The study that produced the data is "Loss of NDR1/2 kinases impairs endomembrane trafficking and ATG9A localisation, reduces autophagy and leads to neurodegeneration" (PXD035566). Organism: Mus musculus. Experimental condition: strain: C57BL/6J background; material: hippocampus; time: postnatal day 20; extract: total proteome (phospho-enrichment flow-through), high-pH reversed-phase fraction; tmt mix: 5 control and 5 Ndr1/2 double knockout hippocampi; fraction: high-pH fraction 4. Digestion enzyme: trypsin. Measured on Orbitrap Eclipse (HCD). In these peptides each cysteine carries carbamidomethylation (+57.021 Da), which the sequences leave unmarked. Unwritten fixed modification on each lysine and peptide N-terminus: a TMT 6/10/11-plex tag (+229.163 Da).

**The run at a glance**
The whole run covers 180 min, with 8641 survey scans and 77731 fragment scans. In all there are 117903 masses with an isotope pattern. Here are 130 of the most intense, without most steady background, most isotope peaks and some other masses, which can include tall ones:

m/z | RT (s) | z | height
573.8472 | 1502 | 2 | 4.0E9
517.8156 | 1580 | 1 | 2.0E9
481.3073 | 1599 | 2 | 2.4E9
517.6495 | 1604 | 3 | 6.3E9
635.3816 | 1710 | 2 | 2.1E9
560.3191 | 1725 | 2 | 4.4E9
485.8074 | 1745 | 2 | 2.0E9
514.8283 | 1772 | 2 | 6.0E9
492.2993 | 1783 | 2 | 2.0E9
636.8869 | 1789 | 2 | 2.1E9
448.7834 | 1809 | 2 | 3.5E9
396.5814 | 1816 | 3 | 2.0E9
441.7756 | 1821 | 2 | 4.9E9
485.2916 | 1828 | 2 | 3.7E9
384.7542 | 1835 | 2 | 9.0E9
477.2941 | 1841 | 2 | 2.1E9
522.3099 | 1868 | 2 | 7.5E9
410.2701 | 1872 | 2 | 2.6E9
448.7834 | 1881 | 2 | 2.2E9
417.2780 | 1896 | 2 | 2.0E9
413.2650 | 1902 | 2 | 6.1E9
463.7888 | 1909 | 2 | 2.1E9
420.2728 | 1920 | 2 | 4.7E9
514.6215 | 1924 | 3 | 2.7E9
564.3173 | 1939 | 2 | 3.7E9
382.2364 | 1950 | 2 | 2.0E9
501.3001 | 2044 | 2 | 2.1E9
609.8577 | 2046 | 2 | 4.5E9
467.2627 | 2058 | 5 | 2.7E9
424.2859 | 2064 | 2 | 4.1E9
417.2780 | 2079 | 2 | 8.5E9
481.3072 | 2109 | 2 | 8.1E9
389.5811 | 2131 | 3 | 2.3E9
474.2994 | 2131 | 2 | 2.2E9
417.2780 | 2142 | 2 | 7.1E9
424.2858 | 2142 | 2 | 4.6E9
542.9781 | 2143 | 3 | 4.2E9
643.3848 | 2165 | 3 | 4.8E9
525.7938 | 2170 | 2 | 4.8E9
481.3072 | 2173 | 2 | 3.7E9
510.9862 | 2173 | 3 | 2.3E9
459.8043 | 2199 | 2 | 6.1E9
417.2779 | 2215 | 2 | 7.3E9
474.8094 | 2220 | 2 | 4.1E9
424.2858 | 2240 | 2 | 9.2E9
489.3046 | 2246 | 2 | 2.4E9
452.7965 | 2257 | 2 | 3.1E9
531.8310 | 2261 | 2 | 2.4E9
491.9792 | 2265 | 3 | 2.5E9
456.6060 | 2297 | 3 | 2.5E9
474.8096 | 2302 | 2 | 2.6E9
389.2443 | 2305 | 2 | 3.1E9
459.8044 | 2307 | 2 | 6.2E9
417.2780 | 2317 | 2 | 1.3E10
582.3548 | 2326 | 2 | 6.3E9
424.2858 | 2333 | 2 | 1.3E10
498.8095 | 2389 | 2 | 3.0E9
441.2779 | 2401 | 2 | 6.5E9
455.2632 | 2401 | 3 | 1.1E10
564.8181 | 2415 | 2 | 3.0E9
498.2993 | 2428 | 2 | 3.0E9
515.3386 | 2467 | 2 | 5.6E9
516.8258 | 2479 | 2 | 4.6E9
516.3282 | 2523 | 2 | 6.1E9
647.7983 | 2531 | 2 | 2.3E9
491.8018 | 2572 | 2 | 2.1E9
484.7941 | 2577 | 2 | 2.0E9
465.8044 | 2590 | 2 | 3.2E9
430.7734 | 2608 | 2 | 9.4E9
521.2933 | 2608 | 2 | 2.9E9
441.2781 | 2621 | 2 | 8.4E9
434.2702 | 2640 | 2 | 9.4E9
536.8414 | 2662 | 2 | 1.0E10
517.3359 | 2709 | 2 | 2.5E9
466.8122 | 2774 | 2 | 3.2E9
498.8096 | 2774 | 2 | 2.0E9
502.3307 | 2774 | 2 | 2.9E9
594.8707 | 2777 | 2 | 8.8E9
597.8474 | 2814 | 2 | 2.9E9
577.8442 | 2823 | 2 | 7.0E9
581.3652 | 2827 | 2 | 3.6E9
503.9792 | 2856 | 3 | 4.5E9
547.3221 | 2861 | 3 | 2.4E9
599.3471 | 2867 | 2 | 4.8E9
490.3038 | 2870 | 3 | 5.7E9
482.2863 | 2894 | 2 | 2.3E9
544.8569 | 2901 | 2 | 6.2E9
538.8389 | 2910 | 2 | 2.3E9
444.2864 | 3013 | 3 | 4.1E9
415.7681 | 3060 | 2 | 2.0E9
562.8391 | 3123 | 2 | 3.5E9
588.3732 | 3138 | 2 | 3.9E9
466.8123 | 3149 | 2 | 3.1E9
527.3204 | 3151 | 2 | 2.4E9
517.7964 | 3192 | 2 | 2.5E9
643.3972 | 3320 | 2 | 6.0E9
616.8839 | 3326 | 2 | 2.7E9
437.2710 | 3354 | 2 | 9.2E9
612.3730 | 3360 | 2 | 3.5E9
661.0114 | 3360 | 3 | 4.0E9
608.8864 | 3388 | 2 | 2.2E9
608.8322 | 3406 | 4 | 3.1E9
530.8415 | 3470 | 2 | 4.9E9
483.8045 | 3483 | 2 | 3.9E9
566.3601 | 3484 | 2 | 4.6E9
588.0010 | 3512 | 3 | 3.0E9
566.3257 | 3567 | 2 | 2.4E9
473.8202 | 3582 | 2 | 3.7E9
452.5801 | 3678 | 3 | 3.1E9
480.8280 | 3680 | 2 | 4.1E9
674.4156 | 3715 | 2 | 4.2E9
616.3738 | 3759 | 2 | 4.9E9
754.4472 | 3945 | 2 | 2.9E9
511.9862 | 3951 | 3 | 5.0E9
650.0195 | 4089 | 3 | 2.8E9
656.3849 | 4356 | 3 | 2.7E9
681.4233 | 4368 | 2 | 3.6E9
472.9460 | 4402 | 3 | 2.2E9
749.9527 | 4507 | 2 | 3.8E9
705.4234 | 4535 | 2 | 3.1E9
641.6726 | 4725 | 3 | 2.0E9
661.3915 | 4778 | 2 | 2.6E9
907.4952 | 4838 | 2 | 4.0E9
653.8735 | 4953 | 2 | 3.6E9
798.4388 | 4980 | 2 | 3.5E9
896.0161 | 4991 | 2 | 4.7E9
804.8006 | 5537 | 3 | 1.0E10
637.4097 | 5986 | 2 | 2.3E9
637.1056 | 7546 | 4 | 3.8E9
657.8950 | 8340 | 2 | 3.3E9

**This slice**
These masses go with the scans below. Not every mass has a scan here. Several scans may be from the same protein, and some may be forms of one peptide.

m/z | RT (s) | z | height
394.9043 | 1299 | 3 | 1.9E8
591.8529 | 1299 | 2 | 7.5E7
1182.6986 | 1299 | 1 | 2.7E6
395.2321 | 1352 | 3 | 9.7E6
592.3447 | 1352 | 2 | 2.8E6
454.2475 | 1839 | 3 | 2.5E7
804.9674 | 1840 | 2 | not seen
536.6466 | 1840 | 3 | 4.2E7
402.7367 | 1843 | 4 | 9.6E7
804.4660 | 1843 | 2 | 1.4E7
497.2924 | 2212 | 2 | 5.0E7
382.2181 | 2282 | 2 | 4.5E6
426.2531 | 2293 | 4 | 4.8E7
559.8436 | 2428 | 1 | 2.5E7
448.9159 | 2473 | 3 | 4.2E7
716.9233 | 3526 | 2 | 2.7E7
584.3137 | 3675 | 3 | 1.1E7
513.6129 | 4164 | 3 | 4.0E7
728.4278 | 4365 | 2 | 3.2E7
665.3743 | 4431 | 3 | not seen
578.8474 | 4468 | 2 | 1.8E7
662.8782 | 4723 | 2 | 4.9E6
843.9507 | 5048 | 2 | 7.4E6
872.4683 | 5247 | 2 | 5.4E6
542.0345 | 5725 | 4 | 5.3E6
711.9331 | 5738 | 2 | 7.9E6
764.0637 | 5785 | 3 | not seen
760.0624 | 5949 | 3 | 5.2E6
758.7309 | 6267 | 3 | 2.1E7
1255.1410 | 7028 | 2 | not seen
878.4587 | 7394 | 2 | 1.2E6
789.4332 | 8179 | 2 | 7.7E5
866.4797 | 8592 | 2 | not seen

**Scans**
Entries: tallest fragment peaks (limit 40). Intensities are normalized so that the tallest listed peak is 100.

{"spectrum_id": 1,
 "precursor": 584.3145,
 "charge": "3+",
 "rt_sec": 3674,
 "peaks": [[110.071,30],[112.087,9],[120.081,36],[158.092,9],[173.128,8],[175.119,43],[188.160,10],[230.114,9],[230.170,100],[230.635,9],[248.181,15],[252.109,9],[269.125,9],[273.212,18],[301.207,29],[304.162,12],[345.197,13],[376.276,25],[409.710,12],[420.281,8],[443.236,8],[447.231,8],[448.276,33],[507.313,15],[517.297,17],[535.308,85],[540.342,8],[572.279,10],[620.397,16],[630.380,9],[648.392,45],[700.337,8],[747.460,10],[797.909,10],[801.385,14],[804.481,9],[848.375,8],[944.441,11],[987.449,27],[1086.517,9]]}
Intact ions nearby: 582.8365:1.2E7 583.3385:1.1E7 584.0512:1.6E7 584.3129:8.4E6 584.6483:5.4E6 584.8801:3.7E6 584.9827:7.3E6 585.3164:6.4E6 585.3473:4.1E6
Candidate: AFSLVGETQERER
Confidence in the match: 99%
Interpreted peaks:
- 175.119: y(1)+
- 304.162: y(2)+
- 230.635: y(3)++
- 409.710: y(6)++
- 301.207: b(1)+
- 448.276: b(2)+
- 535.308: b(3)+
- 648.392: b(4)+
- 747.460: b(5)+
- 804.481: b(6)+
- 158.092: y(1)-NH3+
- 443.236: y(3)-NH3+
- 572.279: y(4)-NH3+
- 700.337: y(5)-NH3+
- 801.385: y(6)-NH3+
- 987.449: y(8)-NH3+
- 1086.517: y(9)-NH3+
- 517.297: b(3)-H2O+
- 630.380: b(4)-H2O+
- 273.212: a(1)+
- 420.281: a(2)+
- 507.313: a(3)+
- 620.397: a(4)+
- 230.114: internal-TQ
- 112.087: immonium R-NH3
- 120.081: immonium F
- 230.170: tag ion

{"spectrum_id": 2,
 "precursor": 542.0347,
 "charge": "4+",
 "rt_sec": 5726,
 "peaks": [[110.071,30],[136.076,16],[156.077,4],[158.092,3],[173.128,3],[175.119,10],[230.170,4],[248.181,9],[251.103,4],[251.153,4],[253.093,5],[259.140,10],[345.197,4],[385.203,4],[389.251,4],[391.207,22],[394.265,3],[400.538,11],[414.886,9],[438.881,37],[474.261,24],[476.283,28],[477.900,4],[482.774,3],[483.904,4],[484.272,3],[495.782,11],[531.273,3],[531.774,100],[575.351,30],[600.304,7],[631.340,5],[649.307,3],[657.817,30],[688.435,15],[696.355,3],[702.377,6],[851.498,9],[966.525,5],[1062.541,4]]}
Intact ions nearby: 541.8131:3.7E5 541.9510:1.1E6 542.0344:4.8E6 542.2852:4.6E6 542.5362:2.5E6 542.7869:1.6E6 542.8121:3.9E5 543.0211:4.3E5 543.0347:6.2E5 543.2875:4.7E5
Candidate: DRFAIDDHDYLVSLTR
Confidence in the match: 99%
Interpreted peaks:
- 175.119: y(1)+
- 389.251: y(3)+
- 476.283: y(4)+
- 575.351: y(5)+
- 688.435: y(6)+
- 851.498: y(7)+
- 966.525: y(8)+
- 345.197: b(1)+
- 251.153: b(2)++
- 474.261: b(6)++
- 1062.541: b(7)+
- 531.774: b(7)++
- 600.304: b(8)++
- 400.538: b(8)+++
- 657.817: b(9)++
- 438.881: b(9)+++
- 158.092: y(1)-NH3+
- 259.140: y(2)-NH3+
- 484.272: b(2)-NH3+
- 631.340: b(3)-NH3+
- 702.377: b(4)-NH3+
- 649.307: b(9)-NH3++
- 253.093: internal-DH
- 110.071: immonium H
- 136.076: immonium Y
- 230.170: tag ion

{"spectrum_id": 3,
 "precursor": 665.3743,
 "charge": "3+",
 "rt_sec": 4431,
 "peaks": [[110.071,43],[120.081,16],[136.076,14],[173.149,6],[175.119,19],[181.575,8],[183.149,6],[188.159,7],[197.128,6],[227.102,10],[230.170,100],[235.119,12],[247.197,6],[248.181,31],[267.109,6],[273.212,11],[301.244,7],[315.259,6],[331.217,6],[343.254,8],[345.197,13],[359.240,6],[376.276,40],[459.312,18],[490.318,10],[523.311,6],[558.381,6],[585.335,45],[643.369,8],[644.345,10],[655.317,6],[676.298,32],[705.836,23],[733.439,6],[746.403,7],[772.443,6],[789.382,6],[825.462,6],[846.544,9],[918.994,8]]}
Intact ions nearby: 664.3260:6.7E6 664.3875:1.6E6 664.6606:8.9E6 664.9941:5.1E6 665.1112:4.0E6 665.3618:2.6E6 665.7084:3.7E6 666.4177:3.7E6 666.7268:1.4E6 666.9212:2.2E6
Candidate: DLGEIGRGAYGSVNK
Confidence in the match: 90%
Interpreted peaks:
- 376.276: y(1)+
- 490.318: y(2)+
- 733.439: y(5)+
- 825.462: y(14)++
- 345.197: b(1)+
- 644.345: b(4)+
- 136.076: immonium Y
- 230.170: tag ion

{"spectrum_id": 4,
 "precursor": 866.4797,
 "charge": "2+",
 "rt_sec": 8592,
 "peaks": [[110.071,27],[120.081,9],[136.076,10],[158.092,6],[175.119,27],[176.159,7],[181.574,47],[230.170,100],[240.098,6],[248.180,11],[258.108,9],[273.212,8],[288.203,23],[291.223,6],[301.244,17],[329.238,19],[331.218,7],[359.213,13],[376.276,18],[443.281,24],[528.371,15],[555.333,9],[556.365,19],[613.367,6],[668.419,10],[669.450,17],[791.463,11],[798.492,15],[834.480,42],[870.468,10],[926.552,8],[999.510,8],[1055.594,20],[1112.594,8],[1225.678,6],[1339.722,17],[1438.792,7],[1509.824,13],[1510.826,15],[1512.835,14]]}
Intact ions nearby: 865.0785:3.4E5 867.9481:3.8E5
Candidate: VNLLEQELM(ox)ELR
Confidence in the match: 99%
Interpreted peaks:
- 175.119: y(1)+
- 288.203: y(2)+
- 329.238: b(1)+
- 443.281: b(2)+
- 556.365: b(3)+
- 669.450: b(4)+
- 798.492: b(5)+
- 926.552: b(6)+
- 1055.594: b(7)+
- 158.092: y(1)-NH3+
- 613.367: y(5)-CH4SO+
- 870.468: y(7)-CH4SO+
- 999.510: y(8)-CH4SO+
- 1112.594: y(9)-CH4SO+
- 1225.678: y(10)-CH4SO+
- 1339.722: y(11)-CH4SO+
- 301.244: a(1)+
- 528.371: a(3)+
- 834.480: prec-CH4SO++
- 230.170: tag ion

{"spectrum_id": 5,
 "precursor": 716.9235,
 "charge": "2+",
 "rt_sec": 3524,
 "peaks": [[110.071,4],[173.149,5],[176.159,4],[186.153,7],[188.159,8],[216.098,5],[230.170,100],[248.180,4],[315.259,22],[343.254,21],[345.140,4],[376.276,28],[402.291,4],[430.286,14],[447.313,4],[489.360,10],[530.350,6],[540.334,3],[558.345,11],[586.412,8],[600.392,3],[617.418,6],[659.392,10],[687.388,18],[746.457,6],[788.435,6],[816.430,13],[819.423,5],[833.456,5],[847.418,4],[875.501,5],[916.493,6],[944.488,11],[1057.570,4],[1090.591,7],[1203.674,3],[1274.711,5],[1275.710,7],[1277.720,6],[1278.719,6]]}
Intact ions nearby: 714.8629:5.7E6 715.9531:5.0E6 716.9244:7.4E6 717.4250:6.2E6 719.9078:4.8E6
Candidate: LSQEEQLK
Confidence in the match: 99%
Interpreted peaks:
- 376.276: y(1)+
- 489.360: y(2)+
- 617.418: y(3)+
- 746.457: y(4)+
- 875.501: y(5)+
- 1090.591: y(7)+
- 343.254: b(1)+
- 430.286: b(2)+
- 558.345: b(3)+
- 687.388: b(4)+
- 816.430: b(5)+
- 944.488: b(6)+
- 1057.570: b(7)+
- 600.392: y(3)-NH3+
- 540.334: b(3)-H2O+
- 315.259: a(1)+
- 402.291: a(2)+
- 530.350: a(3)+
- 659.392: a(4)+
- 788.435: a(5)+
- 916.493: a(6)+
- 216.098: internal-SQ
- 345.140: internal-SQE
- 230.170: tag ion

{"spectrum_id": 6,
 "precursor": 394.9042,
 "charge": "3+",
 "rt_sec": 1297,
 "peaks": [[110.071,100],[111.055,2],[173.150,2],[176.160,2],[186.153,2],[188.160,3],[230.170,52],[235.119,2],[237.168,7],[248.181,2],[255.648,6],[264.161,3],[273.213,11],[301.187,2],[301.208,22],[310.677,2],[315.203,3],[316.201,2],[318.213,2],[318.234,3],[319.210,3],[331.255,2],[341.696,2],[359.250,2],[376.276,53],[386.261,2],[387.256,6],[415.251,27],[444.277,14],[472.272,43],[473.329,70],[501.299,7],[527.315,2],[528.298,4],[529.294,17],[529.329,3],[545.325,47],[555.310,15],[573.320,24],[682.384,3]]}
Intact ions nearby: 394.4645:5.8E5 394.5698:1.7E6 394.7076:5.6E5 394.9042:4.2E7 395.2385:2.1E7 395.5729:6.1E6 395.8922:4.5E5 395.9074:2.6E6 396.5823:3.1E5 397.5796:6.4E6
Candidate: ANGTHPK
Confidence in the match: 99%
Interpreted peaks:
- 376.276: y(1)+
- 473.329: y(2)+
- 237.168: y(2)++
- 301.208: b(1)+
- 415.251: b(2)+
- 472.272: b(3)+
- 573.320: b(4)+
- 359.250: y(1)-NH3+
- 555.310: b(4)-H2O+
- 273.213: a(1)+
- 387.256: a(2)+
- 444.277: a(3)+
- 545.325: a(4)+
- 235.119: internal-HP
- 110.071: immonium H
- 230.170: tag ion

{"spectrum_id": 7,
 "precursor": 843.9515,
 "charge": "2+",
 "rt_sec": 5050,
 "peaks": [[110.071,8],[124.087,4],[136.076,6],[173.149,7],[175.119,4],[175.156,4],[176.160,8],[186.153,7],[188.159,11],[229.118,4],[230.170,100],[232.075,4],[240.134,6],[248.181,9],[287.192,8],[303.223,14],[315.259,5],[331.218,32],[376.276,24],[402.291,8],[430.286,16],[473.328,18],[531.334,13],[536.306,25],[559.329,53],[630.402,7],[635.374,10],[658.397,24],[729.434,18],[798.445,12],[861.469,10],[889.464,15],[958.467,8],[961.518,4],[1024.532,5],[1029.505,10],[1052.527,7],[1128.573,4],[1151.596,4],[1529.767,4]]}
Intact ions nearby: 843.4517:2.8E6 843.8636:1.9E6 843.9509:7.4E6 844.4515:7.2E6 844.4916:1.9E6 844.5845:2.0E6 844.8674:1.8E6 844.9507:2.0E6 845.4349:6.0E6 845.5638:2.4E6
Candidate: TVEVACYVCK
Confidence in the match: 99%
Interpreted peaks:
- 376.276: y(1)+
- 536.306: y(2)+
- 635.374: y(3)+
- 798.445: y(4)+
- 958.467: y(5)+
- 1029.505: y(6)+
- 1128.573: y(7)+
- 331.218: b(1)+
- 430.286: b(2)+
- 559.329: b(3)+
- 658.397: b(4)+
- 729.434: b(5)+
- 889.464: b(6)+
- 1052.527: b(7)+
- 1151.596: b(8)+
- 303.223: a(1)+
- 402.291: a(2)+
- 531.334: a(3)+
- 630.402: a(4)+
- 861.469: a(6)+
- 1024.532: a(7)+
- 229.118: internal-VE
- 232.075: internal-AC
- 136.076: immonium Y
- 230.170: tag ion

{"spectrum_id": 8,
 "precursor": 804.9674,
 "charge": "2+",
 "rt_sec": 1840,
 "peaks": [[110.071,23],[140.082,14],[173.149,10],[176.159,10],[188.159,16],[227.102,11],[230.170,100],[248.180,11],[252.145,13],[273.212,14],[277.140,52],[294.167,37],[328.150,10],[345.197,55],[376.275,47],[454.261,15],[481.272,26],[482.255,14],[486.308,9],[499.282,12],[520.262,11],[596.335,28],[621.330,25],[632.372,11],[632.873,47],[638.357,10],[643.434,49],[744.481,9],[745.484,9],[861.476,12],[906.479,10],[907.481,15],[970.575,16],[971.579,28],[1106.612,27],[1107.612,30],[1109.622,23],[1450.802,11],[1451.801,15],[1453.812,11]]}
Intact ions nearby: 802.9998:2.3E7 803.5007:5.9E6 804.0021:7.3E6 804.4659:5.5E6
Candidate: DHRPETPGIK at M+1
Confidence in the match: 99%
Interpreted peaks:
- 376.275: y(1)+
- 643.434: y(4)+
- 744.481: y(5)+
- 970.575: y(7)+
- 632.372: y(9)++
- 345.197: b(1)+
- 482.255: b(2)+
- 638.357: b(3)+
- 621.330: b(3)-NH3+
- 454.261: a(2)+
- 328.150: internal-PET
- 520.262: internal-HRPE
- 110.071: immonium H
- 230.170: tag ion
- 632.873: y(9)++ isotope
- 745.484: y(5)+ isotope
- 971.579: y(7)+ isotope

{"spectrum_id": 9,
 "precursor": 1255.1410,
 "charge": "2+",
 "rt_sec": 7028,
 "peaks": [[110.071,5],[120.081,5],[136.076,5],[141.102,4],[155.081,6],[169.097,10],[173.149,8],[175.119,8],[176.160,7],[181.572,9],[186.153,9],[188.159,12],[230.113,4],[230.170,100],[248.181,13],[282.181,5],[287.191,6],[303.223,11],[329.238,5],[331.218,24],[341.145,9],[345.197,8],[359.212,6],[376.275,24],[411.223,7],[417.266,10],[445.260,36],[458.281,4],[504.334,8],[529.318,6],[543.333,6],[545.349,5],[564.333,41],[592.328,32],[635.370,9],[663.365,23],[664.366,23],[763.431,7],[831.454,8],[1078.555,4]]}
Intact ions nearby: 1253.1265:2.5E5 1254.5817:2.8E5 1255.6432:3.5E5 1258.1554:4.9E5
Candidate: TNFAPALEETQWEVCQK
Confidence in the match: 99%
Interpreted peaks:
- 376.275: y(1)+
- 504.334: y(2)+
- 664.366: y(3)+
- 763.431: y(4)+
- 1078.555: y(6)+
- 331.218: b(1)+
- 445.260: b(2)+
- 592.328: b(3)+
- 663.365: b(4)+
- 831.454: b(6)+
- 303.223: a(1)+
- 417.266: a(2)+
- 564.333: a(3)+
- 635.370: a(4)+
- 141.102: internal-AP-CO
- 169.097: internal-AP
- 230.113: internal-TQ
- 282.181: internal-PAL
- 411.223: internal-PALE
- 120.081: immonium F
- 230.170: tag ion

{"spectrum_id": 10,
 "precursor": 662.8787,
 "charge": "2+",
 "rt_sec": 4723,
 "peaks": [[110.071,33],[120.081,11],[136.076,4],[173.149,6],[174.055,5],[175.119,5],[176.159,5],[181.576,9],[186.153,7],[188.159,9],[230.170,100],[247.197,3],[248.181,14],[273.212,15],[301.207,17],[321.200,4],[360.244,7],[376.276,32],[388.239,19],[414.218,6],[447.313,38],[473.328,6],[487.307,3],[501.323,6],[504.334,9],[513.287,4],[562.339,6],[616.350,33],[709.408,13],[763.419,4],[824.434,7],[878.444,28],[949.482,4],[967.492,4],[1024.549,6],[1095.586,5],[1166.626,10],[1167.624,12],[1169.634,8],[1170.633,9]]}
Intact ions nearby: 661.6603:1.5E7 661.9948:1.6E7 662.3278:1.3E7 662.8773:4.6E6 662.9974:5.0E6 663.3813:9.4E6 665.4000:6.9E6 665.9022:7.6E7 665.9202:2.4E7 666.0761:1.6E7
Candidate: ASLDFDAK
Confidence in the match: 99%
Interpreted peaks:
- 376.276: y(1)+
- 447.313: y(2)+
- 562.339: y(3)+
- 709.408: y(4)+
- 824.434: y(5)+
- 1024.549: y(7)+
- 301.207: b(1)+
- 388.239: b(2)+
- 501.323: b(3)+
- 616.350: b(4)+
- 763.419: b(5)+
- 878.444: b(6)+
- 949.482: b(7)+
- 273.212: a(1)+
- 360.244: a(2)+
- 473.328: a(3)+
- 120.081: immonium F
- 230.170: tag ion

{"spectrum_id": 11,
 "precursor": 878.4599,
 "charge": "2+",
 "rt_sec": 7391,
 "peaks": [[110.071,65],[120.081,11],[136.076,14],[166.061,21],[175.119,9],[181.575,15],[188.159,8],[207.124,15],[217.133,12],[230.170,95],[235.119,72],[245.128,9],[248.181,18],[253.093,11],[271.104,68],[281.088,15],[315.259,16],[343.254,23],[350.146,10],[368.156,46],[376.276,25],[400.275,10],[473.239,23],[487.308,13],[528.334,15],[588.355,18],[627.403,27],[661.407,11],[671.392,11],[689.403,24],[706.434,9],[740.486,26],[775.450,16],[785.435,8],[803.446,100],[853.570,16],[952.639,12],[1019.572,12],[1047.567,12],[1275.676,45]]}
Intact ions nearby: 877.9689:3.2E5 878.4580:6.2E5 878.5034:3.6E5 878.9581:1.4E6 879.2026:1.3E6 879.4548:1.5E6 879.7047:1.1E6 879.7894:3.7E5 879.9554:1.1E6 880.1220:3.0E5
Candidate: IGSTTNPFLDIPHD
Confidence in the match: 99%
Interpreted peaks:
- 271.104: y(2)+
- 368.156: y(3)+
- 343.254: b(1)+
- 400.275: b(2)+
- 487.308: b(3)+
- 588.355: b(4)+
- 689.403: b(5)+
- 803.446: b(6)+
- 1047.567: b(8)+
- 1275.676: b(10)+
- 253.093: y(2)-H2O+
- 350.146: y(3)-H2O+
- 671.392: b(5)-H2O+
- 785.435: b(6)-H2O+
- 315.259: a(1)+
- 661.407: a(5)+
- 775.450: a(6)+
- 1019.572: a(8)+
- 207.124: internal-PH-CO
- 217.133: internal-PF-CO
- 235.119: internal-PH
- 245.128: internal-PF
- 473.239: internal-PFLD
- 110.071: immonium H
- 120.081: immonium F
- 230.170: tag ion

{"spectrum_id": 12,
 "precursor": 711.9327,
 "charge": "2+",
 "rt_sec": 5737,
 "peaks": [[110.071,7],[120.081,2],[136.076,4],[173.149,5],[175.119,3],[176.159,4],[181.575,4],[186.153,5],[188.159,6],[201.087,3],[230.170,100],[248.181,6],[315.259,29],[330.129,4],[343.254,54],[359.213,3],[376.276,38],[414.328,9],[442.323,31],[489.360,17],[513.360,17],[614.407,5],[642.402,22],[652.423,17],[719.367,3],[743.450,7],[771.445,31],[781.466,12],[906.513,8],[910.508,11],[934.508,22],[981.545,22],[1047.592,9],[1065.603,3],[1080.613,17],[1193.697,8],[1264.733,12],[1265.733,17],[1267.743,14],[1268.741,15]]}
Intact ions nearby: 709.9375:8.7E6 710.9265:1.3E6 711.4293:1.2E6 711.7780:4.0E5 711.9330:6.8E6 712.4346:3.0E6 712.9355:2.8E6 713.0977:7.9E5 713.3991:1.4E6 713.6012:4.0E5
Candidate: LVAEEYLK
Confidence in the match: 99%
Interpreted peaks:
- 376.276: y(1)+
- 489.360: y(2)+
- 652.423: y(3)+
- 781.466: y(4)+
- 910.508: y(5)+
- 981.545: y(6)+
- 1080.613: y(7)+
- 343.254: b(1)+
- 442.323: b(2)+
- 513.360: b(3)+
- 642.402: b(4)+
- 771.445: b(5)+
- 934.508: b(6)+
- 1047.592: b(7)+
- 315.259: a(1)+
- 414.328: a(2)+
- 614.407: a(4)+
- 743.450: a(5)+
- 906.513: a(6)+
- 201.087: internal-AE
- 330.129: internal-AEE
- 136.076: immonium Y
- 230.170: tag ion

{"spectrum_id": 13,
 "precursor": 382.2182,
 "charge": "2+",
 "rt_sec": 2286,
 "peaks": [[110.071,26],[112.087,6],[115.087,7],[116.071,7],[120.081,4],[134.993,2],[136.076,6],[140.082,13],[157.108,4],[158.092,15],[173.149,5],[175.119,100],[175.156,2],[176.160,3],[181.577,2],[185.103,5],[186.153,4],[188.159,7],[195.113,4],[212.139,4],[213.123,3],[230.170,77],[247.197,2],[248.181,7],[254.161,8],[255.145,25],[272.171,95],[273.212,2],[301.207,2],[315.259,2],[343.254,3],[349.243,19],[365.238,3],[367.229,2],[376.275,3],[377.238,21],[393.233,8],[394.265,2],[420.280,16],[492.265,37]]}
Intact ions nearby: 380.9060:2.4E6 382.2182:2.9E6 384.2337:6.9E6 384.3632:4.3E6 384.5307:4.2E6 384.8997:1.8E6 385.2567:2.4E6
Candidate: no confident match

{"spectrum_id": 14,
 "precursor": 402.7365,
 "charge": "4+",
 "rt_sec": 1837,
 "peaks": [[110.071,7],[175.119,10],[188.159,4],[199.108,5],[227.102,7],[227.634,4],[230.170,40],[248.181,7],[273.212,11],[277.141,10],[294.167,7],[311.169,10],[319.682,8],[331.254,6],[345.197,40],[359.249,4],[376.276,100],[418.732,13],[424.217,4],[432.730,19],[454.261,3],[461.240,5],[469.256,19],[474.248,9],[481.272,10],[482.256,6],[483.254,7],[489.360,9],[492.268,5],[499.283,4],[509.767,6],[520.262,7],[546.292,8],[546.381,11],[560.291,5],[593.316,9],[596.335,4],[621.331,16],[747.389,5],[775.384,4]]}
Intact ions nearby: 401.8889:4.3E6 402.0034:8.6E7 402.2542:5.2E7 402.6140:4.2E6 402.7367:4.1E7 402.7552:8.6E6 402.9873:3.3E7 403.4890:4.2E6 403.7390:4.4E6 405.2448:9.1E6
Candidate: DHRPETPGIK
Confidence in the match: 99%
Interpreted peaks:
- 376.276: y(1)+
- 489.360: y(2)+
- 546.381: y(3)+
- 345.197: b(1)+
- 482.256: b(2)+
- 319.682: b(3)++
- 432.730: b(5)++
- 483.254: b(6)++
- 560.291: b(8)++
- 359.249: y(1)-NH3+
- 621.331: b(3)-NH3+
- 311.169: b(3)-NH3++
- 424.217: b(5)-NH3++
- 474.248: b(6)-H2O++
- 454.261: a(2)+
- 199.108: internal-TP
- 227.102: internal-PE
- 294.167: internal-HR
- 520.262: internal-HRPE
- 110.071: immonium H
- 230.170: tag ion

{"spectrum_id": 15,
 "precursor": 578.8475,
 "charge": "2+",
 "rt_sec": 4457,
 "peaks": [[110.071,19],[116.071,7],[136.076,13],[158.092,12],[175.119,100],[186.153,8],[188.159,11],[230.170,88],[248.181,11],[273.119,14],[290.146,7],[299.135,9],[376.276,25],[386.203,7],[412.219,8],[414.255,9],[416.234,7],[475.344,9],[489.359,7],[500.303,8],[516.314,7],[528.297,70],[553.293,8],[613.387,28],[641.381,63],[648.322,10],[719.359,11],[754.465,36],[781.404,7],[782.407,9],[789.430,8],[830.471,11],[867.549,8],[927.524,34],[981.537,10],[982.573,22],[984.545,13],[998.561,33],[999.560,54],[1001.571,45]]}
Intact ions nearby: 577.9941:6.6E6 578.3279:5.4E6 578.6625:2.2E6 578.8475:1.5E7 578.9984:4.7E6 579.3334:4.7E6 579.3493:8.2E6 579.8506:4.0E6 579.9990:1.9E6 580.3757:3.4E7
Candidate: PSNILLDR
Confidence in the match: 99%
Interpreted peaks:
- 175.119: y(1)+
- 290.146: y(2)+
- 516.314: y(4)+
- 830.471: y(7)+
- 414.255: b(2)+
- 528.297: b(3)+
- 641.381: b(4)+
- 754.465: b(5)+
- 867.549: b(6)+
- 982.573: b(7)+
- 158.092: y(1)-NH3+
- 273.119: y(2)-NH3+
- 386.203: y(3)-NH3+
- 500.303: a(3)+
- 613.387: a(4)+
- 230.170: tag ion

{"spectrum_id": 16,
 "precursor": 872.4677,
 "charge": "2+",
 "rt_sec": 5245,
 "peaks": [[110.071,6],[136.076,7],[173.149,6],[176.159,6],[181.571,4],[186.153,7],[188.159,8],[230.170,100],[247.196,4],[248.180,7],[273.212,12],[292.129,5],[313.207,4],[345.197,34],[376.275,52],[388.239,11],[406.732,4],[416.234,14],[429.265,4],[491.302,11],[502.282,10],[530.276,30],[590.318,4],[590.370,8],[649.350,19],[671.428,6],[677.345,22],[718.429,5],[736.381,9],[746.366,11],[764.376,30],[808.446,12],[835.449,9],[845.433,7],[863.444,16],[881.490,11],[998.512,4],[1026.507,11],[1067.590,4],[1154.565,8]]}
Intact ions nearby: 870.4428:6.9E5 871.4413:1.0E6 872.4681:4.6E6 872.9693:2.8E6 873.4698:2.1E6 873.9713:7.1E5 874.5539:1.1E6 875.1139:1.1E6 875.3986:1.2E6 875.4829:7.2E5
Candidate: DANFSVYQVDK
Confidence in the match: 99%
Interpreted peaks:
- 376.275: y(1)+
- 491.302: y(2)+
- 590.370: y(3)+
- 718.429: y(4)+
- 881.490: y(5)+
- 1067.590: y(7)+
- 345.197: b(1)+
- 416.234: b(2)+
- 530.276: b(3)+
- 677.345: b(4)+
- 764.376: b(5)+
- 863.444: b(6)+
- 1026.507: b(7)+
- 1154.565: b(8)+
- 746.366: b(5)-H2O+
- 845.433: b(6)-H2O+
- 388.239: a(2)+
- 502.282: a(3)+
- 649.350: a(4)+
- 736.381: a(5)+
- 835.449: a(6)+
- 998.512: a(7)+
- 292.129: internal-YQ
- 136.076: immonium Y
- 230.170: tag ion

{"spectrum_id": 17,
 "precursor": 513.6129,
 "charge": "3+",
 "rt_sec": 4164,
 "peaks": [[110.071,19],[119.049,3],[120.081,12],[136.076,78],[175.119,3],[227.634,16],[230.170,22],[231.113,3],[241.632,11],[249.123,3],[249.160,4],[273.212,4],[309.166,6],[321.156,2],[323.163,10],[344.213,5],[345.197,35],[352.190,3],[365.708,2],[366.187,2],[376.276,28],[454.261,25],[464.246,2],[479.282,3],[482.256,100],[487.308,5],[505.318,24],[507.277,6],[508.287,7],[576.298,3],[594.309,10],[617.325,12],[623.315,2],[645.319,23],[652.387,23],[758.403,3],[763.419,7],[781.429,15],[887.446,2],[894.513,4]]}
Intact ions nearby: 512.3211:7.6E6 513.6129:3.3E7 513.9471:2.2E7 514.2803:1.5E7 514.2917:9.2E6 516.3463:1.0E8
Candidate: DHYLEFEK
Confidence in the match: 99%
Interpreted peaks:
- 376.276: y(1)+
- 505.318: y(2)+
- 652.387: y(3)+
- 781.429: y(4)+
- 894.513: y(5)+
- 345.197: b(1)+
- 482.256: b(2)+
- 241.632: b(2)++
- 645.319: b(3)+
- 323.163: b(3)++
- 758.403: b(4)+
- 887.446: b(5)+
- 487.308: y(2)-H2O+
- 763.419: y(4)-H2O+
- 464.246: b(2)-H2O+
- 454.261: a(2)+
- 617.325: a(3)+
- 110.071: immonium H
- 120.081: immonium F
- 136.076: immonium Y
- 230.170: tag ion

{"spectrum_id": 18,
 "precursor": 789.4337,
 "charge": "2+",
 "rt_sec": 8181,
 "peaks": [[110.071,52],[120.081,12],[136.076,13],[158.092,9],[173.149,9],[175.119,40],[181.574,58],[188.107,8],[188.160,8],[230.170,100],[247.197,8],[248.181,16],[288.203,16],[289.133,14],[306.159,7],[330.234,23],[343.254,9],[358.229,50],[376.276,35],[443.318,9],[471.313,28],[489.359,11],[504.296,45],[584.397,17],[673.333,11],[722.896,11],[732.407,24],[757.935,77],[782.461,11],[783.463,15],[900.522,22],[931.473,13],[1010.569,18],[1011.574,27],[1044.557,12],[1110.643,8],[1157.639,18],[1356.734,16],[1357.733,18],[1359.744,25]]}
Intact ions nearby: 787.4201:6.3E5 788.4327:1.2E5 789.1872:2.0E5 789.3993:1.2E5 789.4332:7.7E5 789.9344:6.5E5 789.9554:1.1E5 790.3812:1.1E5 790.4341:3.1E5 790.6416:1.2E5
Candidate: QLLM(ox)DLDVVMR
Confidence in the match: 99%
Interpreted peaks:
- 175.119: y(1)+
- 306.159: y(2)+
- 504.296: y(4)+
- 732.407: y(6)+
- 358.229: b(1)+
- 471.313: b(2)+
- 584.397: b(3)+
- 158.092: y(1)-NH3+
- 289.133: y(2)-NH3+
- 782.461: b(5)-CH4SO+
- 1010.569: b(7)-CH4SO+
- 330.234: a(1)+
- 443.318: a(2)+
- 230.170: tag ion

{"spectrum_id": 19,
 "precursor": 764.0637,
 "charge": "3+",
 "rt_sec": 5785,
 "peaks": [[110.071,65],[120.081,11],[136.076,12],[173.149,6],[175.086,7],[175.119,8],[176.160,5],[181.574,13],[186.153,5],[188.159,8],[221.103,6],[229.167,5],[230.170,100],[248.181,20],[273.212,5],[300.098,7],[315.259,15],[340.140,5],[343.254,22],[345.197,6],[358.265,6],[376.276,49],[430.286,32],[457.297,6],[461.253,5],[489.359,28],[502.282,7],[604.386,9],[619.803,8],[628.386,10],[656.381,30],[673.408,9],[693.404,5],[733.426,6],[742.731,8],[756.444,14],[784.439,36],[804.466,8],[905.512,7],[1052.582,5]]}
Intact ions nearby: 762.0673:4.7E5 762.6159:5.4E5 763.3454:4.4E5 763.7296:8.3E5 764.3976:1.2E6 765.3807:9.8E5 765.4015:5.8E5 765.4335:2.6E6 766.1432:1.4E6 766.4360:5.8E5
Candidate: ISPEQHW(ox)DFTAEDLK
Confidence in the match: 75%
Other candidates: something else (25%)
Interpreted peaks:
- 376.276: y(1)+
- 489.359: y(2)+
- 604.386: y(3)+
- 733.426: y(4)+
- 804.466: y(5)+
- 905.512: y(6)+
- 1052.582: y(7)+
- 343.254: b(1)+
- 430.286: b(2)+
- 656.381: b(4)+
- 784.439: b(5)+
- 461.253: b(6)++
- 619.803: b(8)++
- 358.265: y(1)-H2O+
- 315.259: a(1)+
- 628.386: a(4)+
- 756.444: a(5)+
- 340.140: internal-HW(ox)
- 110.071: immonium H
- 120.081: immonium F
- 230.170: tag ion

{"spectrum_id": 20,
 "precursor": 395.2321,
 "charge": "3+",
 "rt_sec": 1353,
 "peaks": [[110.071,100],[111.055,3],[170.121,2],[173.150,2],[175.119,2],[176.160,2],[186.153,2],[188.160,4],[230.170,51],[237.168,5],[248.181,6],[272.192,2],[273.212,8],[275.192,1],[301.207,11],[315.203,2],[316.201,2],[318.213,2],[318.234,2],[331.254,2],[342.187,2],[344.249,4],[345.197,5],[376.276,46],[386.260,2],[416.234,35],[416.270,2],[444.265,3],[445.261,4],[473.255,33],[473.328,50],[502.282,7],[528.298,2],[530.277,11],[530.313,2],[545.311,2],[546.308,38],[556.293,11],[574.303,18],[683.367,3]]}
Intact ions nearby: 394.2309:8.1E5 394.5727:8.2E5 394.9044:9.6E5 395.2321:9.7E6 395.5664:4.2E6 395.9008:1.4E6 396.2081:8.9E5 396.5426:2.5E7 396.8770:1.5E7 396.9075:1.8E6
Compared with scan 6, this peptide measures about 0.98 Da heavier. Shared peaks include scan 6's b(1)+, y(1)+, y(2)+ and y(2)++. Shifted by that mass: scan 6's b(2)+ to 416.234, b(3)+ to 473.255, b(4)+ to 574.303.
Candidate: AN(deam)GTHPK
Confidence in the match: 99%
Interpreted peaks:
- 376.276: y(1)+
- 473.328: y(2)+
- 237.168: y(2)++
- 301.207: b(1)+
- 416.234: b(2)+
- 473.255: b(3)+
- 574.303: b(4)+
- 556.293: b(4)-H2O+
- 273.212: a(1)+
- 445.261: a(3)+
- 546.308: a(4)+
- 110.071: immonium H
- 230.170: tag ion

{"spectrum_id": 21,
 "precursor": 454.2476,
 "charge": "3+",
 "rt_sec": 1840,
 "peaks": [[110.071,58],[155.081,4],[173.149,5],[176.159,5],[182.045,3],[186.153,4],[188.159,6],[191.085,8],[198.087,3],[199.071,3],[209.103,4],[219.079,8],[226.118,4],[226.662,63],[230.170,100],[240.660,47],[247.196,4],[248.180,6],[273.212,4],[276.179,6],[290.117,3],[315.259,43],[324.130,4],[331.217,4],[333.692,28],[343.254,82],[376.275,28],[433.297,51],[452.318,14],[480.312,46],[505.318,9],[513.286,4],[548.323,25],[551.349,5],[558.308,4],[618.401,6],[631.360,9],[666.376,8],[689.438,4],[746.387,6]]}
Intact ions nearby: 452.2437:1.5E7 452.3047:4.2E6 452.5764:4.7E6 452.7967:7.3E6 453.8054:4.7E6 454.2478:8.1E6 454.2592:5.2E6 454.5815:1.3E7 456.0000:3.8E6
Candidate: IHADM(ox)DGK
Confidence in the match: 99%
Interpreted peaks:
- 376.275: y(1)+
- 433.297: y(2)+
- 548.323: y(3)+
- 343.254: b(1)+
- 480.312: b(2)+
- 240.660: b(2)++
- 551.349: b(3)+
- 276.179: b(3)++
- 666.376: b(4)+
- 333.692: b(4)++
- 631.360: y(4)-CH4SO+
- 746.387: y(5)-CH4SO+
- 315.259: a(1)+
- 452.318: a(2)+
- 209.103: internal-HA
- 324.130: internal-HAD
- 110.071: immonium H
- 230.170: tag ion

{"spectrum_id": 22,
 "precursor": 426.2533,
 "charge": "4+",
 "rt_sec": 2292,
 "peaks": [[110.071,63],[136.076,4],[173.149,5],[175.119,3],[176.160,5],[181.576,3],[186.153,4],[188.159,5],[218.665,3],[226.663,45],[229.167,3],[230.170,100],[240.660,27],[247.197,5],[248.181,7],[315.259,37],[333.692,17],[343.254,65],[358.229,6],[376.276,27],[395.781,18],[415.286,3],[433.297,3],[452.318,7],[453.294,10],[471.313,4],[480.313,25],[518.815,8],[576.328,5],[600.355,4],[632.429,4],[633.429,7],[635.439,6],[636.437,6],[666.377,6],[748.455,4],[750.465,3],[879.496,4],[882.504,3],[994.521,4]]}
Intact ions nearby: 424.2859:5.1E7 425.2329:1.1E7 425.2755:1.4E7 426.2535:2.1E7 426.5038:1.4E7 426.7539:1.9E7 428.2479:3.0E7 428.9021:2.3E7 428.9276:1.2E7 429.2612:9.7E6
Relative to scan 21, the neutral mass is about 341.26 Da heavier. Shared peaks include scan 21's b(1)+, b(2)+, b(2)++, b(4)+, b(4)++ and y(1)+.
Candidate: IHADMDGKK
Confidence in the match: 98%
Interpreted peaks:
- 376.276: y(1)+
- 395.781: y(3)++
- 453.294: y(4)++
- 518.815: y(5)++
- 576.328: y(6)++
- 343.254: b(1)+
- 480.313: b(2)+
- 240.660: b(2)++
- 666.377: b(4)+
- 333.692: b(4)++
- 315.259: a(1)+
- 452.318: a(2)+
- 415.286: internal-GK
- 110.071: immonium H
- 230.170: tag ion

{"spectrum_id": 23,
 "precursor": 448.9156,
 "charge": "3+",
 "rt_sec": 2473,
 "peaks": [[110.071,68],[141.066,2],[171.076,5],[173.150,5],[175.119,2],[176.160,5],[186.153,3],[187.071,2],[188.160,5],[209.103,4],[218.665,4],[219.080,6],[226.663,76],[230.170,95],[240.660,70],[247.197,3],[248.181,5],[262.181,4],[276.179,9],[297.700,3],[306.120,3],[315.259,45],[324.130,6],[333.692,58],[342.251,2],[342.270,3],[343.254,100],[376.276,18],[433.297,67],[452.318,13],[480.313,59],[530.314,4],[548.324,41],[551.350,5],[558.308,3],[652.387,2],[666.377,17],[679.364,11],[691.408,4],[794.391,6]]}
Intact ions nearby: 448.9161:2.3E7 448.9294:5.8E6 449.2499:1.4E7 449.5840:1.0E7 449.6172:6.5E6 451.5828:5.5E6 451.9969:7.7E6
Against scan 21, this peptide measures about 16.00 Da lighter. The peaks in common include that scan's b(2)++, b(3)+, b(3)++, b(4)+, b(4)++, y(1)+, y(2)+ and y(3)+.
Candidate: IHADMDGK
Confidence in the match: 99%
Interpreted peaks:
- 376.276: y(1)+
- 433.297: y(2)+
- 548.324: y(3)+
- 679.364: y(4)+
- 794.391: y(5)+
- 343.254: b(1)+
- 480.313: b(2)+
- 240.660: b(2)++
- 551.350: b(3)+
- 276.179: b(3)++
- 666.377: b(4)+
- 333.692: b(4)++
- 530.314: y(3)-H2O+
- 315.259: a(1)+
- 452.318: a(2)+
- 187.071: internal-AD
- 209.103: internal-HA
- 324.130: internal-HAD
- 110.071: immonium H
- 230.170: tag ion

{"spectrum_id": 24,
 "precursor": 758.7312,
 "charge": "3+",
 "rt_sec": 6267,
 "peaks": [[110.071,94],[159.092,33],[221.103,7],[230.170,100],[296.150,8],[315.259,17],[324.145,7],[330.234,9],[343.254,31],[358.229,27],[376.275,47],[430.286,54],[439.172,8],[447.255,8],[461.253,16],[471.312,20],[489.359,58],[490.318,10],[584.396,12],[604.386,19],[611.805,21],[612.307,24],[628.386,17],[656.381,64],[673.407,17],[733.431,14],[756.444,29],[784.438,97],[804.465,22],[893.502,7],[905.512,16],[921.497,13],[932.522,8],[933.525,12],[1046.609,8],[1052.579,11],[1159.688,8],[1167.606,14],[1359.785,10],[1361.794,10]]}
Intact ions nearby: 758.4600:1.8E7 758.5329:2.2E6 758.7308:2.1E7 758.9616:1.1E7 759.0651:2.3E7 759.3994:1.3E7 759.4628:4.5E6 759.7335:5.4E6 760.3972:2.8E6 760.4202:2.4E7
Candidate: ISPEQHWDFTAEDLK
Confidence in the match: 99%
Interpreted peaks:
- 376.275: y(1)+
- 489.359: y(2)+
- 604.386: y(3)+
- 733.431: y(4)+
- 804.465: y(5)+
- 905.512: y(6)+
- 1052.579: y(7)+
- 1167.606: y(8)+
- 343.254: b(1)+
- 430.286: b(2)+
- 656.381: b(4)+
- 784.438: b(5)+
- 921.497: b(6)+
- 461.253: b(6)++
- 611.805: b(8)++
- 315.259: a(1)+
- 628.386: a(4)+
- 756.444: a(5)+
- 893.502: a(6)+
- 296.150: internal-HW-CO
- 324.145: internal-HW
- 439.172: internal-HWD
- 110.071: immonium H
- 159.092: immonium W
- 230.170: tag ion
- 612.307: b(8)++ isotope

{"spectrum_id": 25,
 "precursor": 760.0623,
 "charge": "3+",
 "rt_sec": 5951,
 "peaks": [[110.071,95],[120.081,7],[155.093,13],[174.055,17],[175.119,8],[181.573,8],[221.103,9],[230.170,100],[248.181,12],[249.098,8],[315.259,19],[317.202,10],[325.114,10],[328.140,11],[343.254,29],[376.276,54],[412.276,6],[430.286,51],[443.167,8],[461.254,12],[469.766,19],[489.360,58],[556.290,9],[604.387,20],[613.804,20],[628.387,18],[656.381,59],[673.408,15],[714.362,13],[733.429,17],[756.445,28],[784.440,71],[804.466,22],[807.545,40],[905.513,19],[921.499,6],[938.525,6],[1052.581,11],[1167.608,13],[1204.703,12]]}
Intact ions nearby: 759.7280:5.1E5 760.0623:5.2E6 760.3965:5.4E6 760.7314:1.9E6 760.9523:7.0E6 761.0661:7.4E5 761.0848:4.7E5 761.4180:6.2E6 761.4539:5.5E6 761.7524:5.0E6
Against scan 24, this peptide measures about 3.99 Da heavier. Shared peaks include that scan's y(1)+, y(2)+, y(3)+, y(4)+, y(5)+, y(6)+, y(7)+ and y(8)+. Shifted by that mass, divided by the ion's charge: scan 24's b(8)++ to 613.804.
Candidate: ISPEQHW(kyn)DFTAEDLK
Confidence in the match: 90%
Interpreted peaks:
- 376.276: y(1)+
- 489.360: y(2)+
- 604.387: y(3)+
- 733.429: y(4)+
- 804.466: y(5)+
- 905.513: y(6)+
- 1052.581: y(7)+
- 1167.608: y(8)+
- 343.254: b(1)+
- 430.286: b(2)+
- 656.381: b(4)+
- 784.440: b(5)+
- 921.499: b(6)+
- 461.254: b(6)++
- 556.290: b(7)++
- 613.804: b(8)++
- 412.276: b(2)-H2O+
- 315.259: a(1)+
- 628.387: a(4)+
- 756.445: a(5)+
- 328.140: internal-HW(kyn)
- 443.167: internal-HW(kyn)D
- 110.071: immonium H
- 120.081: immonium F
- 230.170: tag ion

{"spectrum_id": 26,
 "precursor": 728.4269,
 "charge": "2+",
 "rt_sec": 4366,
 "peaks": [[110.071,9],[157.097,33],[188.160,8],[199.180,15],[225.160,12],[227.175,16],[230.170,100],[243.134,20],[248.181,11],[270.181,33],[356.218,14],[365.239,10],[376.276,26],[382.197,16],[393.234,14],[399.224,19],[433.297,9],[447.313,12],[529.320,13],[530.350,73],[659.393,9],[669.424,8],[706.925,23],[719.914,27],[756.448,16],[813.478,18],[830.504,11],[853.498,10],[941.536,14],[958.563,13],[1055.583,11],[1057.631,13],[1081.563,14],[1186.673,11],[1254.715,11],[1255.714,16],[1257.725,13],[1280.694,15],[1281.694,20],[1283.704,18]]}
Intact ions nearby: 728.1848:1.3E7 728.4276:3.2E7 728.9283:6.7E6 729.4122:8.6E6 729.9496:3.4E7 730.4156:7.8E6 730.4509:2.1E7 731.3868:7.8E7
Candidate: no reliable match

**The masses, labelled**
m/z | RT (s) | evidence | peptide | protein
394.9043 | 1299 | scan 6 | ANGTHPK | Psd3 (or a close relative)
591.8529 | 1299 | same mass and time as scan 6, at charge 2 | ANGTHPK | Psd3 (or a close relative)
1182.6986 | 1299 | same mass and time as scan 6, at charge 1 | ANGTHPK | Psd3 (or a close relative)
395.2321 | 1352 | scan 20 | AN(deam)GTHPK | Psd3 (or a close relative)
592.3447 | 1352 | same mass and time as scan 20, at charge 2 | AN(deam)GTHPK | Psd3 (or a close relative)
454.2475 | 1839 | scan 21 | IHADM(ox)DGK | Psd3
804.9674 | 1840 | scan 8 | DHRPETPGIK at M+1 | Psd3
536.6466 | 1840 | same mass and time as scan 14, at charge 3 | DHRPETPGIK | Psd3
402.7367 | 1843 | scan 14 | DHRPETPGIK | Psd3
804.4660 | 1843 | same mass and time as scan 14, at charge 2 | DHRPETPGIK | Psd3
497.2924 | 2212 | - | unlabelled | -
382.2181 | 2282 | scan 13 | unlabelled | -
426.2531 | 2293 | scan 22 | IHADMDGKK | Psd3
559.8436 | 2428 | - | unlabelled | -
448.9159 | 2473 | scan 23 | IHADMDGK | Psd3
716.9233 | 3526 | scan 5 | LSQEEQLK | Psd3
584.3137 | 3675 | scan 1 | AFSLVGETQERER | Psd3
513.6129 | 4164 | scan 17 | DHYLEFEK | Psd3
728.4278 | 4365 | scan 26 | unlabelled | -
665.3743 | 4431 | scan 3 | DLGEIGRGAYGSVNK | Map2k4
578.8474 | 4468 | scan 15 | PSNILLDR | Map2k4
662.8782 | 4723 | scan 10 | ASLDFDAK | Psd3
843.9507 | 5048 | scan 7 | TVEVACYVCK | Map2k4
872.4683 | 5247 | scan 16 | DANFSVYQVDK | Psd3
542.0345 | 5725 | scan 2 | DRFAIDDHDYLVSLTR | Pip4k2c
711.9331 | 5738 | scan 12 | LVAEEYLK | Psd3
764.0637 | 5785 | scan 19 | ISPEQHW(ox)DFTAEDLK (uncertain) | Map2k4, if the peptide is right
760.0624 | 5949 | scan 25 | ISPEQHW(kyn)DFTAEDLK | Map2k4
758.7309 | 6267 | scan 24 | ISPEQHWDFTAEDLK | Map2k4
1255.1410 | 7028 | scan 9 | TNFAPALEETQWEVCQK | Lzts1
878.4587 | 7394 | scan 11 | IGSTTNPFLDIPHD | Psd3
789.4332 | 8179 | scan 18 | QLLM(ox)DLDVVMR | Map2k4
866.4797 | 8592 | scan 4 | VNLLEQELM(ox)ELR | Lzts1

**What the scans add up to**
- Scans 1, 5, 6, 8, 10, 11, 12, 14, 16, 17, 20, 21, 22 and 23: 11 peptides of PH and SEC7 domain-containing protein 3 (Psd3, Q2PFD7). These scans cover residues 75-82, 155-165, 605-612, 631-643, 746-752, 757-770, 785-793, 916-923, 960-967 and 1024-1033 of its 1037 residues. 1 of the peptides could also come from a close relative.
- Scans 3, 7, 15, 18, 24 and 25: 5 peptides of Dual specificity mitogen-activated protein kinase kinase 4 (Map2k4, P47809). These scans cover residues 87-116, 142-152, 230-237 and 372-381 of its 397 residues. Scan 19 may belong here too.
- Scans 4 and 9: 2 peptides of Leucine zipper putative tumor suppressor 1 (Lzts1, P60853). These scans cover residues 369-385 and 466-477 of its 599 residues.